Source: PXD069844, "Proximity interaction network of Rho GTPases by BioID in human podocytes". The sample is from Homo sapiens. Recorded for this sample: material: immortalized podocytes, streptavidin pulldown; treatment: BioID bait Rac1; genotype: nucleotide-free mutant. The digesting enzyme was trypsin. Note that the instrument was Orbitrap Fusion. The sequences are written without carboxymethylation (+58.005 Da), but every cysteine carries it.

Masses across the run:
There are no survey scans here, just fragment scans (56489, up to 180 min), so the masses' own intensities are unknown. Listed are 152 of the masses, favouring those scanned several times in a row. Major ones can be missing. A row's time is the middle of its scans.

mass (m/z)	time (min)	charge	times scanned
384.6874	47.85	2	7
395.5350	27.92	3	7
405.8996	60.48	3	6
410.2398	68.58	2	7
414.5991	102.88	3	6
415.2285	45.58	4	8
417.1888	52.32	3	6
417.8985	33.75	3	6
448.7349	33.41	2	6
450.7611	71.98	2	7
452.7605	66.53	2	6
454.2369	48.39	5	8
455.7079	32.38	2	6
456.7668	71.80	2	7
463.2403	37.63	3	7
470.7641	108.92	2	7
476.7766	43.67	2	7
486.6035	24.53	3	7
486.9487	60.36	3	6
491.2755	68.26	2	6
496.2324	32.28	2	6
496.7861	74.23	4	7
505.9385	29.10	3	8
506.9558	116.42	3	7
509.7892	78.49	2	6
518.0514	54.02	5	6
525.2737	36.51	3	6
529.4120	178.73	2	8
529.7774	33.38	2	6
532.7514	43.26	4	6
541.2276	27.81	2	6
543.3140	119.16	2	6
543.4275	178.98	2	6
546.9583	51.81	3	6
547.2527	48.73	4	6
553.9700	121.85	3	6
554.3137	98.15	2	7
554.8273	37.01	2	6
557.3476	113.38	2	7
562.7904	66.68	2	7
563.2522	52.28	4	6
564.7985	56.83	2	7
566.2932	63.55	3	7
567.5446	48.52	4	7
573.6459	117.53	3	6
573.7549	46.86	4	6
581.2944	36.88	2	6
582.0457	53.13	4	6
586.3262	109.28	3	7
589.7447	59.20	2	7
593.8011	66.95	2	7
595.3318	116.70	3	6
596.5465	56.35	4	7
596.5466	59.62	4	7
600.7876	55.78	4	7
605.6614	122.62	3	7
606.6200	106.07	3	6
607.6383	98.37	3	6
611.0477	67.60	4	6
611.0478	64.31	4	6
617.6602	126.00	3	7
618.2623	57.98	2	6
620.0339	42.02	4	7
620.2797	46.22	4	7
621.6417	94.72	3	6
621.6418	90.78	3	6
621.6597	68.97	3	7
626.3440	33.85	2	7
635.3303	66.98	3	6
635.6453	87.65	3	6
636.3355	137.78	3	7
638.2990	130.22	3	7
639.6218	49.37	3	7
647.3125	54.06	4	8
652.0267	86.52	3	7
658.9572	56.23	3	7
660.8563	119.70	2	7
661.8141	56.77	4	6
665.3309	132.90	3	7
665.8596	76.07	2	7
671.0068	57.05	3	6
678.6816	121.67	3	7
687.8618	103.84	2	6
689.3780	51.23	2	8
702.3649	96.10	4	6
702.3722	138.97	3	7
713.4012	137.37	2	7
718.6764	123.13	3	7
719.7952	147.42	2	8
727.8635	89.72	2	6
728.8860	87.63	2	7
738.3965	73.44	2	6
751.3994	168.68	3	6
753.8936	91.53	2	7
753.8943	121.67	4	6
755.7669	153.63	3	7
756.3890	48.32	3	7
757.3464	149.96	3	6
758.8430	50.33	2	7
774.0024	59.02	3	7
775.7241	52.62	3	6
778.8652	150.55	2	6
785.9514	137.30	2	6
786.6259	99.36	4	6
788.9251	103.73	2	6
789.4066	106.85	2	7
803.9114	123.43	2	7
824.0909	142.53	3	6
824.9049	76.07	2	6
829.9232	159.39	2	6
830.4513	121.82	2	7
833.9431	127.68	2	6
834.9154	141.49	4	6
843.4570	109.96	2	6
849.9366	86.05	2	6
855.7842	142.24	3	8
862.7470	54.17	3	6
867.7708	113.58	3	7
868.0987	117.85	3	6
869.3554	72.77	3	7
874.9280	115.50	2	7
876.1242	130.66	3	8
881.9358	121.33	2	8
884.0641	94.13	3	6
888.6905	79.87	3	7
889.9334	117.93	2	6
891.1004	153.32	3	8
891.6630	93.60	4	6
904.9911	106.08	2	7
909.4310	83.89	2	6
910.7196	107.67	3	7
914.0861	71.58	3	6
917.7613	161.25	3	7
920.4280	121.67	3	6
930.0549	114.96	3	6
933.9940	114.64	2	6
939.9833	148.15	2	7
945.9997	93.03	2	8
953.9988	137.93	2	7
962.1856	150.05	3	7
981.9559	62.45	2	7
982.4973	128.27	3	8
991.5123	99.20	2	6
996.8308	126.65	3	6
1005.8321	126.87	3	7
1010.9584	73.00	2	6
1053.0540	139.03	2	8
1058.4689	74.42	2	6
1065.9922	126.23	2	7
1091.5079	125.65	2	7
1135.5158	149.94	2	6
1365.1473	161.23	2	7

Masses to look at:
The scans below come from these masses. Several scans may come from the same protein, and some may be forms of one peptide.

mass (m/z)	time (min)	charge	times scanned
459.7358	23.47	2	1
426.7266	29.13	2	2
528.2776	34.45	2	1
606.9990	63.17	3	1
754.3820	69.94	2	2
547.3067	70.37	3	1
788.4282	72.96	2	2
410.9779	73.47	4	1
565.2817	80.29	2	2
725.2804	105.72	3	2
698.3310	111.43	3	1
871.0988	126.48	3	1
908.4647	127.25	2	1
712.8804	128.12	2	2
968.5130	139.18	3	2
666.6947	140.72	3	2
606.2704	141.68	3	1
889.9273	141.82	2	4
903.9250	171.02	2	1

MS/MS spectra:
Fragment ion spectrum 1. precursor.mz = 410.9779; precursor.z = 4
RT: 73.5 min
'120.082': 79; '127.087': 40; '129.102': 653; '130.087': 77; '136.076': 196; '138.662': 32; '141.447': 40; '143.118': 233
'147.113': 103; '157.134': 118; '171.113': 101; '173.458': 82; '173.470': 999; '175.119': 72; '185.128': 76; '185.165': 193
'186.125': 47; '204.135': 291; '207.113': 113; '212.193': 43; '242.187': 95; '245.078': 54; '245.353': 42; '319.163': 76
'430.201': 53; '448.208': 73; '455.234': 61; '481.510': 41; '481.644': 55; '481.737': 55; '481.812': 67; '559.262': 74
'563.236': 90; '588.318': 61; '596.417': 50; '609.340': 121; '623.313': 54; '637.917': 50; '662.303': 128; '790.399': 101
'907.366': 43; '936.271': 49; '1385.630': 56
Ranking:
1) LAVLKYYKVDEN[Deamidated]GK, probability 0.99
From: Ubiquitin-ribosomal protein eS31 fusion protein (RPS27A, P62979)
Explained peaks:
y1-H2O 129.102
y1-NH3 130.087
immonium Y 136.076
y1 147.113
a2 157.134
b2 185.128
y2-H2O 186.125
y2 204.135
y3 319.163
y4-H2O 430.201
y4 448.208
internal-KYY 455.234
y5 563.236
y6 662.303
y7 790.399

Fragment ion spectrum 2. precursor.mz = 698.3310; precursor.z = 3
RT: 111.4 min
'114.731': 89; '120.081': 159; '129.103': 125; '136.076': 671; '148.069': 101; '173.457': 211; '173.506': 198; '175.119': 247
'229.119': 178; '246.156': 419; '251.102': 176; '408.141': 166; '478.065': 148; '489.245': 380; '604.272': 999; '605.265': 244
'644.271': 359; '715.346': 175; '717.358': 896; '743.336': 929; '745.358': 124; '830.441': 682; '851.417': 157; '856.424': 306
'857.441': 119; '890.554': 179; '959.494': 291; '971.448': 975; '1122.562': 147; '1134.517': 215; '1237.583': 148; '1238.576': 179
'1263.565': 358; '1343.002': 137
Ranking:
1) [Formyl]-RAEDGSVIDYELIDQDAR, probability 0.40
2) RAEDGS[Formyl]VIDYELIDQDAR, probability 0.35
Positional isomers that this scan does not fully resolve.
From: Annexin A2 (ANXA2, P07355), if the peptide is right
Explained peaks (first sequence):
immonium Y 136.076
y1 175.119
internal-ID 229.119
y2 246.156
internal-DYE 408.141
y4 489.245
y5 604.272
b6 644.271
a7 715.346
y6 717.358
b7 743.336
b13(2+) 745.358
y7 830.441
b8 856.424
y8 959.494
b9 971.448
y9 1122.562
b10 1134.517
y10 1237.583
y10+i 1238.576
b11 1263.565

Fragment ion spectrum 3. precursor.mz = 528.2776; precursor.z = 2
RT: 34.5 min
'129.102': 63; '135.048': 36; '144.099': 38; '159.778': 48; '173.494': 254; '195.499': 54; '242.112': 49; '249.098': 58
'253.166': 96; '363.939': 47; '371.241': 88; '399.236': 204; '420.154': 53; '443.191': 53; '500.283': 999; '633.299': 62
Ranking:
1) GSPLNSPLDR, probability 0.60
From: Protein phosphatase 1 regulatory subunit 29 (ELFN2, Q5R3F8), if the peptide is right
Explained peaks:
b3 242.112
y4 500.283

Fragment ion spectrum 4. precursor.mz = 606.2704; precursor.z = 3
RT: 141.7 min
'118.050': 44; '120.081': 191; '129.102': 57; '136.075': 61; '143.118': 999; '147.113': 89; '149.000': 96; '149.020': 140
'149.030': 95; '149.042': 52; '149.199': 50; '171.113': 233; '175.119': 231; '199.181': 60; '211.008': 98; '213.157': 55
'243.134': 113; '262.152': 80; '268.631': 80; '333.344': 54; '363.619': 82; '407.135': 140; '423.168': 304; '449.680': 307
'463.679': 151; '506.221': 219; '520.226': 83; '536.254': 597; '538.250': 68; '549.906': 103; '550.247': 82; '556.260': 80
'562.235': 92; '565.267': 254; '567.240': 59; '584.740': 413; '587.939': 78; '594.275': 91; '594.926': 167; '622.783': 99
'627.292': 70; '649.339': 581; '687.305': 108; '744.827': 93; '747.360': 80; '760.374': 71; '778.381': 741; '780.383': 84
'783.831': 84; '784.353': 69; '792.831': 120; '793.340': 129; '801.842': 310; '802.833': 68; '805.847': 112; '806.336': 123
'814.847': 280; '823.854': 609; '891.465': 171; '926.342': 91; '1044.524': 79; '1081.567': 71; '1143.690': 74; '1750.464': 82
Ranking:
1) GLGTDEDSLIEIICSR and a calcium ion in place of two protons (+37.947 Da), position not fixed by the fragments, probability 0.90
From: Annexin A2 (ANXA2, P07355) (or a close relative)
Explained peaks:
a2 143.118
b2 171.113
y1 175.119
internal-IE 243.134
y2 262.152
y4(2+) 268.631
y3 423.168
y4 536.254
y10(2+) 622.783
y5 649.339
y11(2+) 687.305
y12(2+) 744.827
y6-H2O 760.374
y6 778.381
y14-H2O(2+) 814.847
y14(2+) 823.854
y7 891.465
b9 926.342

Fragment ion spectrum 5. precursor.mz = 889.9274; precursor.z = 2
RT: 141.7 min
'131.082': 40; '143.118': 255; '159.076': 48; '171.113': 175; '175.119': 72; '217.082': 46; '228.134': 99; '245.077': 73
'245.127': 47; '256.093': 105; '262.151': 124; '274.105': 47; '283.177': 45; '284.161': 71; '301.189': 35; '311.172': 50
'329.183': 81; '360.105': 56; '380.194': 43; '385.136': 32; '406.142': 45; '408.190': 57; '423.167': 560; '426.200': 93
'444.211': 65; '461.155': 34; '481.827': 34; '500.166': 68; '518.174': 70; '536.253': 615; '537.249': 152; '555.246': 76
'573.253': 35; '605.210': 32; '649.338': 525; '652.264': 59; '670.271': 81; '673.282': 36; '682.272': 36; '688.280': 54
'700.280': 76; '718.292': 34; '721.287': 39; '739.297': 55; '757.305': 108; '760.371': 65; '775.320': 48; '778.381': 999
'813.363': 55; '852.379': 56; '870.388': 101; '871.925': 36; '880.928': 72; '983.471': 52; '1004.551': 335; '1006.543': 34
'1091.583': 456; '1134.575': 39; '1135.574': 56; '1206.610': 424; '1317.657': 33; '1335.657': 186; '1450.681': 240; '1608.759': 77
Relative to scan 4, this peptide measures about 37.95 Da lighter. The peaks in common include that scan's b2, y1, y2, y3, y4, y5 and y6.
Ranking:
1) GLGTDEDSLIEIICSR, probability 0.99
From: Annexin A2 (ANXA2, P07355) (or a close relative)
Explained peaks:
internal-GT-CO 131.082
a2 143.118
internal-GT 159.076
b2 171.113
y1 175.119
internal-TD 217.082
b3 228.134
internal-DE 245.077
y2-NH3 245.127
internal-GTD-H2O 256.093
y2 262.151
internal-GTD 274.105
a4 301.189
b4-H2O 311.172
b4 329.183
internal-DED 360.105
y3-NH3 406.142
y3 423.167
b5-H2O 426.200
b5 444.211
internal-TDED 461.155
y4 536.253
b6-H2O 555.246
b6 573.253
y5 649.338
b7-H2O 670.271
b7 688.280
b8-H2O 757.305
y6-H2O 760.371
b8 775.320
y6 778.381
b9-H2O 870.388
prec-H2O(2+) 880.928
b10-H2O 983.471
y8 1004.551
y9 1091.583
y10 1206.610
y11-H2O 1317.657
y11 1335.657
y12 1450.681
y14 1608.759

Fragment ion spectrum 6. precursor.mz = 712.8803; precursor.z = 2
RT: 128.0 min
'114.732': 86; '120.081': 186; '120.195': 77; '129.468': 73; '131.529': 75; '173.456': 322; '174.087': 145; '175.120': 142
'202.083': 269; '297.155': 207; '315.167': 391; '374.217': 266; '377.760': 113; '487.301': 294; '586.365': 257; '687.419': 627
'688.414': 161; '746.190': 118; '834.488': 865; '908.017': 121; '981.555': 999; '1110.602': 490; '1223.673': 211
Ranking:
1) NSLEFFTVLAQR, probability 0.99
From: Guanine nucleotide-binding protein-like 3 (GNL3, Q9BVP2)
Explained peaks:
immonium F 120.081
a2 174.087
y1 175.120
b2 202.083
b3-H2O 297.155
b3 315.167
y3 374.217
y4 487.301
y5 586.365
y6 687.419
y7 834.488
y8 981.555
y9 1110.602
y10 1223.673

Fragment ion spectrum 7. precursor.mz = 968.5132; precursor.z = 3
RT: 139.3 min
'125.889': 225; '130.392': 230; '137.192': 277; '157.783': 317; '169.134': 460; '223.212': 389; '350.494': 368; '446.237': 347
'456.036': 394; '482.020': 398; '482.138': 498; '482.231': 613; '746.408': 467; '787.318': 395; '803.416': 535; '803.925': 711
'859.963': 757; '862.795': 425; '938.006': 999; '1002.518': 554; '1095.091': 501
Ranking:
1) GFNPVTVNSLGVLN[Deamidated]GAQLFSLNKDELR, probability 0.30
2) GFNPVTVNSLGVLNGAQLFSLN[Deamidated]KDELR, probability 0.25
Positional isomers that this scan does not fully resolve.
From: Epidermal growth factor receptor kinase substrate 8 (EPS8, Q12929), if the peptide is right
Explained peaks (first sequence):
y14(2+) 803.416
y15(2+) 859.963
y17(2+) 938.006
y20(2+) 1095.091

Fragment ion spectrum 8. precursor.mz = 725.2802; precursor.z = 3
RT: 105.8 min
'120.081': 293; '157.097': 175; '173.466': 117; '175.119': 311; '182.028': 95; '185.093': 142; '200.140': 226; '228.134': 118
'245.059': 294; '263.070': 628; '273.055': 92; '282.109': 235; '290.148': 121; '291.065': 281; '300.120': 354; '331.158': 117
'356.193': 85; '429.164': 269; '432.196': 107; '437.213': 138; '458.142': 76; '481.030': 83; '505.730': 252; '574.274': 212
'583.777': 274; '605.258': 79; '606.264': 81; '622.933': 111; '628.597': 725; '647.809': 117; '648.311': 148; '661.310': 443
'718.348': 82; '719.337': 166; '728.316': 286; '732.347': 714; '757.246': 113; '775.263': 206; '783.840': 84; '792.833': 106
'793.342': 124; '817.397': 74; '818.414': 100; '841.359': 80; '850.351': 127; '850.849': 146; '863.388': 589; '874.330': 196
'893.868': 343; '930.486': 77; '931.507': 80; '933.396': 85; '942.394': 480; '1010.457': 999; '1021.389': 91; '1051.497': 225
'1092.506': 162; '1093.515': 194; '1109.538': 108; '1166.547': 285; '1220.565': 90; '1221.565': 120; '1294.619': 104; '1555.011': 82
Ranking:
1) ECPSDECGAGVFMASHFDR, probability 0.99
From: Ubiquitin-ribosomal protein eS31 fusion protein (RPS27A, P62979)
Explained peaks:
immonium F 120.081
internal-GV 157.097
y1 175.119
internal-PS 185.093
internal-AGV 228.134
a2 263.070
b2-H2O 273.055
internal-PSD-H2O 282.109
y2 290.148
b2 291.065
internal-PSD 300.120
y5(2+) 331.158
internal-PSDE 429.164
y7(2+) 432.196
y3 437.213
y8(2+) 505.730
y4 574.274
y10(2+) 583.777
y17(3+) 628.597
y12(2+) 647.809
y12(2+)+i 648.311
y5 661.310
y13(2+) 728.316
y6 732.347
y14-H2O(2+) 783.840
y14(2+) 792.833
y14(2+)+i 793.342
y15(2+) 850.351
y15(2+)+i 850.849
y7 863.388
y16(2+) 893.868
y17-H2O(2+) 933.396
y17(2+) 942.394
y8 1010.457
y9-NH3 1092.506
y9-NH3+i 1093.515
y9 1109.538
y10 1166.547
y11-NH3 1220.565
y11-NH3+i 1221.565
y12 1294.619

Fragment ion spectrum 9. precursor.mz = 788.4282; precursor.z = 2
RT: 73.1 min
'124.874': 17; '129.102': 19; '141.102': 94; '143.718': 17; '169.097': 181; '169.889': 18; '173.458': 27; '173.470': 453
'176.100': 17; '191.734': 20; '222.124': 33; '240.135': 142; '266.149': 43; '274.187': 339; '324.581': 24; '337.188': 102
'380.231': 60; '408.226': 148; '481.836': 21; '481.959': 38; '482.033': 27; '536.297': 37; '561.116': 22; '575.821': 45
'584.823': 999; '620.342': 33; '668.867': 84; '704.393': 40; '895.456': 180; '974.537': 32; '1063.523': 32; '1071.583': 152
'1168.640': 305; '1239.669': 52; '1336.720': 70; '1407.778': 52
Ranking:
1) APAPAPPGTVTQVDVR, probability 0.90
From: Epidermal growth factor receptor kinase substrate 8 (EPS8, Q12929)
Explained peaks:
a2 141.102
b2 169.097
b3-H2O 222.124
b3 240.135
internal-PAP 266.149
y2 274.187
b4 337.188
a5 380.231
b5 408.226
y10(2+) 536.297
y11-H2O(2+) 575.821
y11(2+) 584.823
y12(2+) 620.342
y13(2+) 668.867
y14(2+) 704.393
y9 974.537
y10 1071.583
y11 1168.640
y12 1239.669
y13 1336.720
y14 1407.778

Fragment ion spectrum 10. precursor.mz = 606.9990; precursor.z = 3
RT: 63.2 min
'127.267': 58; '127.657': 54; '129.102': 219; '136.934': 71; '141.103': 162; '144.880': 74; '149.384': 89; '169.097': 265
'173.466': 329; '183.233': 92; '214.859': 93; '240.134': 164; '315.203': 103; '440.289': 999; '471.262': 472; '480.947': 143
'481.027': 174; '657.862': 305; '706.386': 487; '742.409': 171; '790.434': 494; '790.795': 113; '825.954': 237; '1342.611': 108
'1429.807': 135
Relative to scan 9, this peptide measures about 243.13 Da heavier. Shared peaks include scan 9's b2 and b3. Moved by the same mass, divided by the ion's charge: that scan's y10(2+) to 657.862 (y12(2+) here), y11(2+) to 706.386 (y13(2+) here), y13(2+) to 790.434 (y15(2+) here), y14(2+) to 825.954 (y16(2+) here).
Ranking:
1) APAPAPPGTVTQVDVRSR, probability 0.60
From: Epidermal growth factor receptor kinase substrate 8 (EPS8, Q12929), if the peptide is right
Explained peaks:
a2 141.103
b2 169.097
b3 240.134
y12(2+) 657.862
y13(2+) 706.386
y15(2+) 790.434
y16(2+) 825.954

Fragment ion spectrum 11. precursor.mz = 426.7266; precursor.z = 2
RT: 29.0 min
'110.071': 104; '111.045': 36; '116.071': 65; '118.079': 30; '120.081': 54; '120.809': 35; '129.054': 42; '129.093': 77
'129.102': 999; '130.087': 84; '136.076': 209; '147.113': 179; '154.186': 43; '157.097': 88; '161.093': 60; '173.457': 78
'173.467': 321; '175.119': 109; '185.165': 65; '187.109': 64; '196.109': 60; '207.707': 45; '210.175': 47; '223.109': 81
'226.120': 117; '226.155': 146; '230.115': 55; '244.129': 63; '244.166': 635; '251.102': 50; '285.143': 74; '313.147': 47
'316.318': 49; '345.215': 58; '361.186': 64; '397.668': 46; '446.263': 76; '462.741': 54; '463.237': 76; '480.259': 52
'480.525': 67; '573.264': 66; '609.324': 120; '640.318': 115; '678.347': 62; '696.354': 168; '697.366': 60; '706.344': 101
Ranking:
1) [Formyl]-KSYTTPK, probability 0.90
From: Ubiquitin-ribosomal protein eS31 fusion protein (RPS27A, P62979)
Explained peaks:
a1 129.102
y1-NH3 130.087
immonium Y 136.076
y1 147.113
b1 157.097
internal-SY-CO 223.109
b2-H2O 226.120
y2-H2O 226.155
b2 244.129
y2 244.166
internal-SY 251.102
y3 345.215
y4 446.263
y5 609.324
y6-H2O 678.347
y6 696.354
b6 706.344

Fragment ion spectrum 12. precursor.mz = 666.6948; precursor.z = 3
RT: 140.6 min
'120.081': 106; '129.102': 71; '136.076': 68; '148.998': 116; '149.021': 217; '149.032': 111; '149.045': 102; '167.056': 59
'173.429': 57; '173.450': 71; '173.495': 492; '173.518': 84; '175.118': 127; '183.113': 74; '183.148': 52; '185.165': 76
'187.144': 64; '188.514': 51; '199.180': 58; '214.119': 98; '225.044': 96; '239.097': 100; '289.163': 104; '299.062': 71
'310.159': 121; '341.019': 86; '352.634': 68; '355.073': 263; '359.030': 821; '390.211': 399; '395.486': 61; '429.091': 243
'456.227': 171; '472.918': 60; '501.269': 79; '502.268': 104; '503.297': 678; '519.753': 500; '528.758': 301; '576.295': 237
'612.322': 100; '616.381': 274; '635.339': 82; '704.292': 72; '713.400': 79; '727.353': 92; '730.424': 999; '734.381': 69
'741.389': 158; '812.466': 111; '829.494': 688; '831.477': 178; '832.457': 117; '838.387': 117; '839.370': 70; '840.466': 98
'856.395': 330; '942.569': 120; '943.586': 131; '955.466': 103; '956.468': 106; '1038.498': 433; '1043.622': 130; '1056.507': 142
Ranking:
1) TK[Biotin]GVDEVTIVNILTNR, probability 0.85
From: Annexin A2 (ANXA2, P07355)
Explained peaks:
y1 175.118
internal-VN 214.119
y2 289.163
y3 390.211
b2 456.227
y4 503.297
b8-H2O(2+) 519.753
b8(2+) 528.758
b9-H2O(2+) 576.295
b4 612.322
y5 616.381
y6-NH3 713.400
b5 727.353
y6 730.424
y7-NH3 812.466
y7 829.494
b6-H2O 838.387
b6-NH3 839.370
b6 856.395
y8 942.569
b7 955.466
b7+i 956.468
b8-H2O 1038.498
y9 1043.622
b8 1056.507

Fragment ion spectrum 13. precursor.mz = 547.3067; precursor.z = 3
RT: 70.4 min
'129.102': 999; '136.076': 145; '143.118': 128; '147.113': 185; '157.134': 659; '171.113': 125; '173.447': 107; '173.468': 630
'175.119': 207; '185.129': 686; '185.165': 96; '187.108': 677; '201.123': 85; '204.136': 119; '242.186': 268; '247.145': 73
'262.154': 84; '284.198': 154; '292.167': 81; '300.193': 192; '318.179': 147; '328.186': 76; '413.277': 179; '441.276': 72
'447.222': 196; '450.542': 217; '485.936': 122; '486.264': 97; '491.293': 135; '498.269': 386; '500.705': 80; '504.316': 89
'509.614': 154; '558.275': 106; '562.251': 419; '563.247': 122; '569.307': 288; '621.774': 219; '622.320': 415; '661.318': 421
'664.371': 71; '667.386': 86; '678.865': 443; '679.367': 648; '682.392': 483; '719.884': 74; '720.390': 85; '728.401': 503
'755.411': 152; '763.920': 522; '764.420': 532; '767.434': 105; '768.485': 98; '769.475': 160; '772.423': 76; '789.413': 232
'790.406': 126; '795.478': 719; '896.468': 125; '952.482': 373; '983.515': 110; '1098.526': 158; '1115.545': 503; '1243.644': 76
Relative to scan 1, this peptide measures about 0.98 Da lighter. Recurring here: that scan's b2, y1 and y2. Moved by the same mass: scan 1's y3 to 318.179, y4 to 447.222, y5 to 562.251, y6 to 661.318, y7 to 789.413.
Ranking:
1) LAVLKYYKVDENGK, probability 0.99
From: Ubiquitin-ribosomal protein eS31 fusion protein (RPS27A, P62979)
Explained peaks:
y1-H2O 129.102
immonium Y 136.076
internal-AV-CO 143.118
y1 147.113
a2 157.134
internal-AV 171.113
b2 185.129
y2-NH3 187.108
y2 204.136
internal-LK 242.186
b3 284.198
internal-KY 292.167
y3 318.179
y4 447.222
y12(3+) 485.936
y13(3+) 509.614
y9(2+) 558.275
y5 562.251
y10(2+) 622.320
y6 661.318
y11(2+) 678.865
y11(2+)+i 679.367
y12-NH3(2+) 719.884
y12-NH3(2+)+i 720.390
y12(2+) 728.401
y13-NH3(2+) 755.411
y13(2+) 763.920
y13(2+)+i 764.420
y7 789.413
y8 952.482
y9-NH3 1098.526
y9 1115.545
y10 1243.644

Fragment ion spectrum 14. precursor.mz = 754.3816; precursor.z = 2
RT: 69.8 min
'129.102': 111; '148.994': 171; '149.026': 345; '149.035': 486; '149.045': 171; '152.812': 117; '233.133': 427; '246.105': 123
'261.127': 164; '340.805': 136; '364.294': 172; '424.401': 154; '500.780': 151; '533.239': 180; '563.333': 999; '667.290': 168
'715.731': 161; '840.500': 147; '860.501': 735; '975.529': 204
Ranking:
1) M[Oxidation]ISNADPSIPPPPR, probability 0.90
From: Epidermal growth factor receptor kinase substrate 8 (EPS8, Q12929)
Explained peaks:
a2 233.133
b2 261.127
b5 533.239
y5 563.333
y8 860.501
y9 975.529

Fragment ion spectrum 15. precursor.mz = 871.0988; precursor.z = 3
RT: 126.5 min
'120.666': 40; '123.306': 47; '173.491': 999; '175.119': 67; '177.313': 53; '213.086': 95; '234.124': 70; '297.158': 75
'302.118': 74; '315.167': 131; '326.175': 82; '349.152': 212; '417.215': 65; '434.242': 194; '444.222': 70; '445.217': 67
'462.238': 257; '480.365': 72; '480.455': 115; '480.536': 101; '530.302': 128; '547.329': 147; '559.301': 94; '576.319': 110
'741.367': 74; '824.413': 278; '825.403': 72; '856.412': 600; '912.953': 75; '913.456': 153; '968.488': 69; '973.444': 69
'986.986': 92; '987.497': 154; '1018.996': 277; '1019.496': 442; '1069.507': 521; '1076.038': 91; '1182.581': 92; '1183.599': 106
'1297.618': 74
Ranking:
1) LSNFLPDLPGM[Oxidation]IDLPGSHDNSSLR, probability 0.90
From: Mediator of RNA polymerase II transcription subunit 19 (MED19, A0JLT2)
Explained peaks:
y1 175.119
b3-H2O 297.158
internal-PGM[Oxidation] 302.118
b3 315.167
internal-LPD 326.175
internal-SNF 349.152
a4 434.242
b4-H2O 444.222
b4 462.238
y5 576.319
y16-CH4SO(2+) 824.413
y16(2+) 856.412
y17(2+) 912.953
y17(2+)+i 913.456
y19(2+) 1018.996
y19(2+)+i 1019.496
y10 1069.507
y11 1182.581
b11-H2O 1183.599
y12 1297.618

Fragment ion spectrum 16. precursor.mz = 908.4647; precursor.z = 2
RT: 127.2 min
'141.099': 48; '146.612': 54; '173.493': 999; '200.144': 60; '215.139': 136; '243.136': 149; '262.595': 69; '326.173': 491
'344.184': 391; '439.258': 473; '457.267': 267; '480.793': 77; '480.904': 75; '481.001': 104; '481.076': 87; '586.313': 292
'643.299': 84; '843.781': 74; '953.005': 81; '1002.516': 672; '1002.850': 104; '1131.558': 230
Ranking:
1) [Formyl]-TITLEVEPSDTIENVK, probability 0.40
From: Ubiquitin-ribosomal protein eS31 fusion protein (RPS27A, P62979) (or a close relative), if the peptide is right
Explained peaks:
a2 215.139
b2 243.136
b3-H2O 326.173
b3 344.184
b4-H2O 439.258
b4 457.267
b5 586.313
internal-PSDTIE 643.299
y9 1002.516
y10 1131.558

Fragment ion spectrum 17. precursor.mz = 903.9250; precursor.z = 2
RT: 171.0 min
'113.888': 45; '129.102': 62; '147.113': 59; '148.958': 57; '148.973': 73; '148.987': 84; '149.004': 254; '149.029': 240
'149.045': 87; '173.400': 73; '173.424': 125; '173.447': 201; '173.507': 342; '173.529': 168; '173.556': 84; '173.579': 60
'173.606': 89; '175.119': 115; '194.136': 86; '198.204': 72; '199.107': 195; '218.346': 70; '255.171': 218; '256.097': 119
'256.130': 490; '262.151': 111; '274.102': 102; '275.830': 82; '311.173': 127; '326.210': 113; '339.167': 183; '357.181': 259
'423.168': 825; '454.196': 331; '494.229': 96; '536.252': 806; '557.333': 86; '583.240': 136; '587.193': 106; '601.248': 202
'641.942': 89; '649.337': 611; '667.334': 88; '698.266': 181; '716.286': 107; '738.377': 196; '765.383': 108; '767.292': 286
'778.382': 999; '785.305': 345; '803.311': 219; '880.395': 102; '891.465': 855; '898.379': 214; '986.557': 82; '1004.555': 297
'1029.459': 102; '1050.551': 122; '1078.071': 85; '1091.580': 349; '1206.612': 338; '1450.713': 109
Relative to scan 5, this peptide measures about 28.00 Da heavier. Shared peaks include that scan's y2, y3, y4, y5, y6, y8, y9 and y10. Moved by the same mass: that scan's b2 to 199.107, b3 to 256.130, b4 to 357.181, b6 to 601.248, b7 to 716.286.
Ranking:
1) [Formyl]-GLGTDEDSLIEIICSR, probability 0.90
From: Annexin A2 (ANXA2, P07355) (or a close relative)
Explained peaks:
y1 175.119
b2 199.107
b3 256.130
y2 262.151
b4-H2O 339.167
b4 357.181
y3 423.168
b5-H2O 454.196
y4 536.252
b6-H2O 583.240
b6 601.248
y5 649.337
b7-H2O 698.266
b7 716.286
y6 778.382
b8-H2O 785.305
b8 803.311
y7 891.465
b9-H2O 898.379
y8 1004.555
y9 1091.580
y10 1206.612

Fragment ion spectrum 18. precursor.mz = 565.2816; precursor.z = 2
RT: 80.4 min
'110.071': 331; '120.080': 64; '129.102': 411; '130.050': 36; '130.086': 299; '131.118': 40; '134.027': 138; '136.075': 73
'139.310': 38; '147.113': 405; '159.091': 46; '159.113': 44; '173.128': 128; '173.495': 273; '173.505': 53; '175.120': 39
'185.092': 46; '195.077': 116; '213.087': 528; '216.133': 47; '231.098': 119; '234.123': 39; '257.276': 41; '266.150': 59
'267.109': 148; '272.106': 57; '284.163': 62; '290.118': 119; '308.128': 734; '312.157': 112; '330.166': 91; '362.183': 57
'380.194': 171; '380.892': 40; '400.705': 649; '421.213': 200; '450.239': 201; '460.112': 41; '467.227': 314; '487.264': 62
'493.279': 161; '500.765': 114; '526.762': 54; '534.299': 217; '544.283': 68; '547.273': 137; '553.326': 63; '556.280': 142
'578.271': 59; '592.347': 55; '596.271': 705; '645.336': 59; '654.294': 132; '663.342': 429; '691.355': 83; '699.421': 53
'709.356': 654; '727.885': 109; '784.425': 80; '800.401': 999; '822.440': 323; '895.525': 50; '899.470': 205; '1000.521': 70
Ranking:
1) [Acetyl]-STVHEILCK, probability 0.99
From: Annexin A2 (ANXA2, P07355) (or a close relative)
Explained peaks:
immonium H 110.071
y1-H2O 129.102
b1 130.050
y1-NH3 130.086
y1 147.113
b2-H2O 213.087
b2 231.098
internal-HE 267.109
y2-H2O 290.118
y2 308.128
b3-H2O 312.157
b3 330.166
internal-HEI-H2O 362.183
internal-HEI 380.194
y6(2+) 400.705
y3 421.213
y7(2+) 450.239
b4 467.227
internal-HEIL 493.279
y8(2+) 500.765
y4 534.299
prec-H2O(2+) 556.280
b5 596.271
y5-H2O 645.336
y5 663.342
b6 709.356
y6 800.401
b7 822.440
y7 899.470
y8 1000.521

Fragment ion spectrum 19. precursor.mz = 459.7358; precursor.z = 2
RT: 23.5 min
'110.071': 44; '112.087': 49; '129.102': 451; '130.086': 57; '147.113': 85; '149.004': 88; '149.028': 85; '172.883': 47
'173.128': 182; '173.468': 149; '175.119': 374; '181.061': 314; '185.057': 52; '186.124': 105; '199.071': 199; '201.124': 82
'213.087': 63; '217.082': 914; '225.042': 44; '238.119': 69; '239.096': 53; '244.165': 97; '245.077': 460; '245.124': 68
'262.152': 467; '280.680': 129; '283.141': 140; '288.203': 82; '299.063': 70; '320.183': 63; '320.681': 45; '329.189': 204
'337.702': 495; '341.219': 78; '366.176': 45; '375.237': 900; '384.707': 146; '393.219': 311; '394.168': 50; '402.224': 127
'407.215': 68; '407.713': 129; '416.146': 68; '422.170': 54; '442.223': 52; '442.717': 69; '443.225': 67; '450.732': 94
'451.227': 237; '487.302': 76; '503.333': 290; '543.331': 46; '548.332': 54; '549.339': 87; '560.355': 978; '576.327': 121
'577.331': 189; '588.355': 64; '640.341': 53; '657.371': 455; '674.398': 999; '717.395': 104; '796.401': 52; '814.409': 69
Ranking:
1) DENGKISR, probability 0.99
From: Ubiquitin-ribosomal protein eS31 fusion protein (RPS27A, P62979)
Explained peaks:
immonium R-NH3 112.087
internal-IS-CO 173.128
y1 175.119
internal-GK 186.124
internal-IS 201.124
a2 217.082
b2 245.077
y2-NH3 245.124
y2 262.152
y5(2+) 280.680
y6-NH3(2+) 329.189
y6(2+) 337.702
y3 375.237
y7-H2O(2+) 393.219
y7(2+) 402.224
b4 416.146
prec-H2O(2+) 450.732
prec-NH3(2+) 451.227
y4 503.333
y5-NH3 543.331
y5 560.355
y6-NH3 657.371
y6 674.398

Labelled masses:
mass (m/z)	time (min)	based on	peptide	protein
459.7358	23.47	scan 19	DENGKISR	RPS27A
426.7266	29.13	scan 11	[Formyl]-KSYTTPK	RPS27A
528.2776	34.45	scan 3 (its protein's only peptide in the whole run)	GSPLNSPLDR (uncertain)	ELFN2, if the peptide is right (rests on one peptide)
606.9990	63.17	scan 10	APAPAPPGTVTQVDVRSR (uncertain)	EPS8, if the peptide is right
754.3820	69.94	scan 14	M[Oxidation]ISNADPSIPPPPR	EPS8
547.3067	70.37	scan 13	LAVLKYYKVDENGK	RPS27A
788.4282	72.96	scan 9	APAPAPPGTVTQVDVR	EPS8
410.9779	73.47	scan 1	LAVLKYYKVDEN[Deamidated]GK	RPS27A
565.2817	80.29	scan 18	[Acetyl]-STVHEILCK	ANXA2 (or a close relative)
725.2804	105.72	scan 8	ECPSDECGAGVFMASHFDR	RPS27A
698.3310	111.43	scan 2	[Formyl]-RAEDGSVIDYELIDQDAR (only a guess)	ANXA2, if the peptide is right
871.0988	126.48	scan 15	LSNFLPDLPGM[Oxidation]IDLPGSHDNSSLR	MED19
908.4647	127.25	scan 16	[Formyl]-TITLEVEPSDTIENVK (only a guess)	RPS27A (or a close relative), if the peptide is right
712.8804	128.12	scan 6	NSLEFFTVLAQR	GNL3
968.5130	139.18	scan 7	GFNPVTVNSLGVLN[Deamidated]GAQLFSLNKDELR (only a guess)	EPS8, if the peptide is right
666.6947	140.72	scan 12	TK[Biotin]GVDEVTIVNILTNR	ANXA2
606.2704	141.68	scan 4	GLGTDEDSLIEIICSR with a calcium ion in place of two protons (+37.947 Da); the site is not settled	ANXA2 (or a close relative)
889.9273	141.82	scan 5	GLGTDEDSLIEIICSR	ANXA2 (or a close relative)
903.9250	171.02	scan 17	[Formyl]-GLGTDEDSLIEIICSR	ANXA2 (or a close relative)

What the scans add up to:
- Scans 1, 8, 11, 13 and 19: 4 peptides of Ubiquitin-ribosomal protein eS31 fusion protein (RPS27A, P62979). These scans cover residues 83-89, 100-116 and 120-138 of its 156 residues. Scan 16 may belong here too.
- Scans 4, 5, 12, 17 and 18: 3 peptides of Annexin A2 (ANXA2, P07355). These scans cover residues 2-10, 48-63 and 120-135 of its 339 residues. 2 of the peptides could also come from a close relative. Scan 2 may belong here too.
- Scans 9 and 14: 2 peptides of Epidermal growth factor receptor kinase substrate 8 (EPS8, Q12929). These scans cover residues 201-230 of its 822 residues. Scans 7 and 10 may belong here too.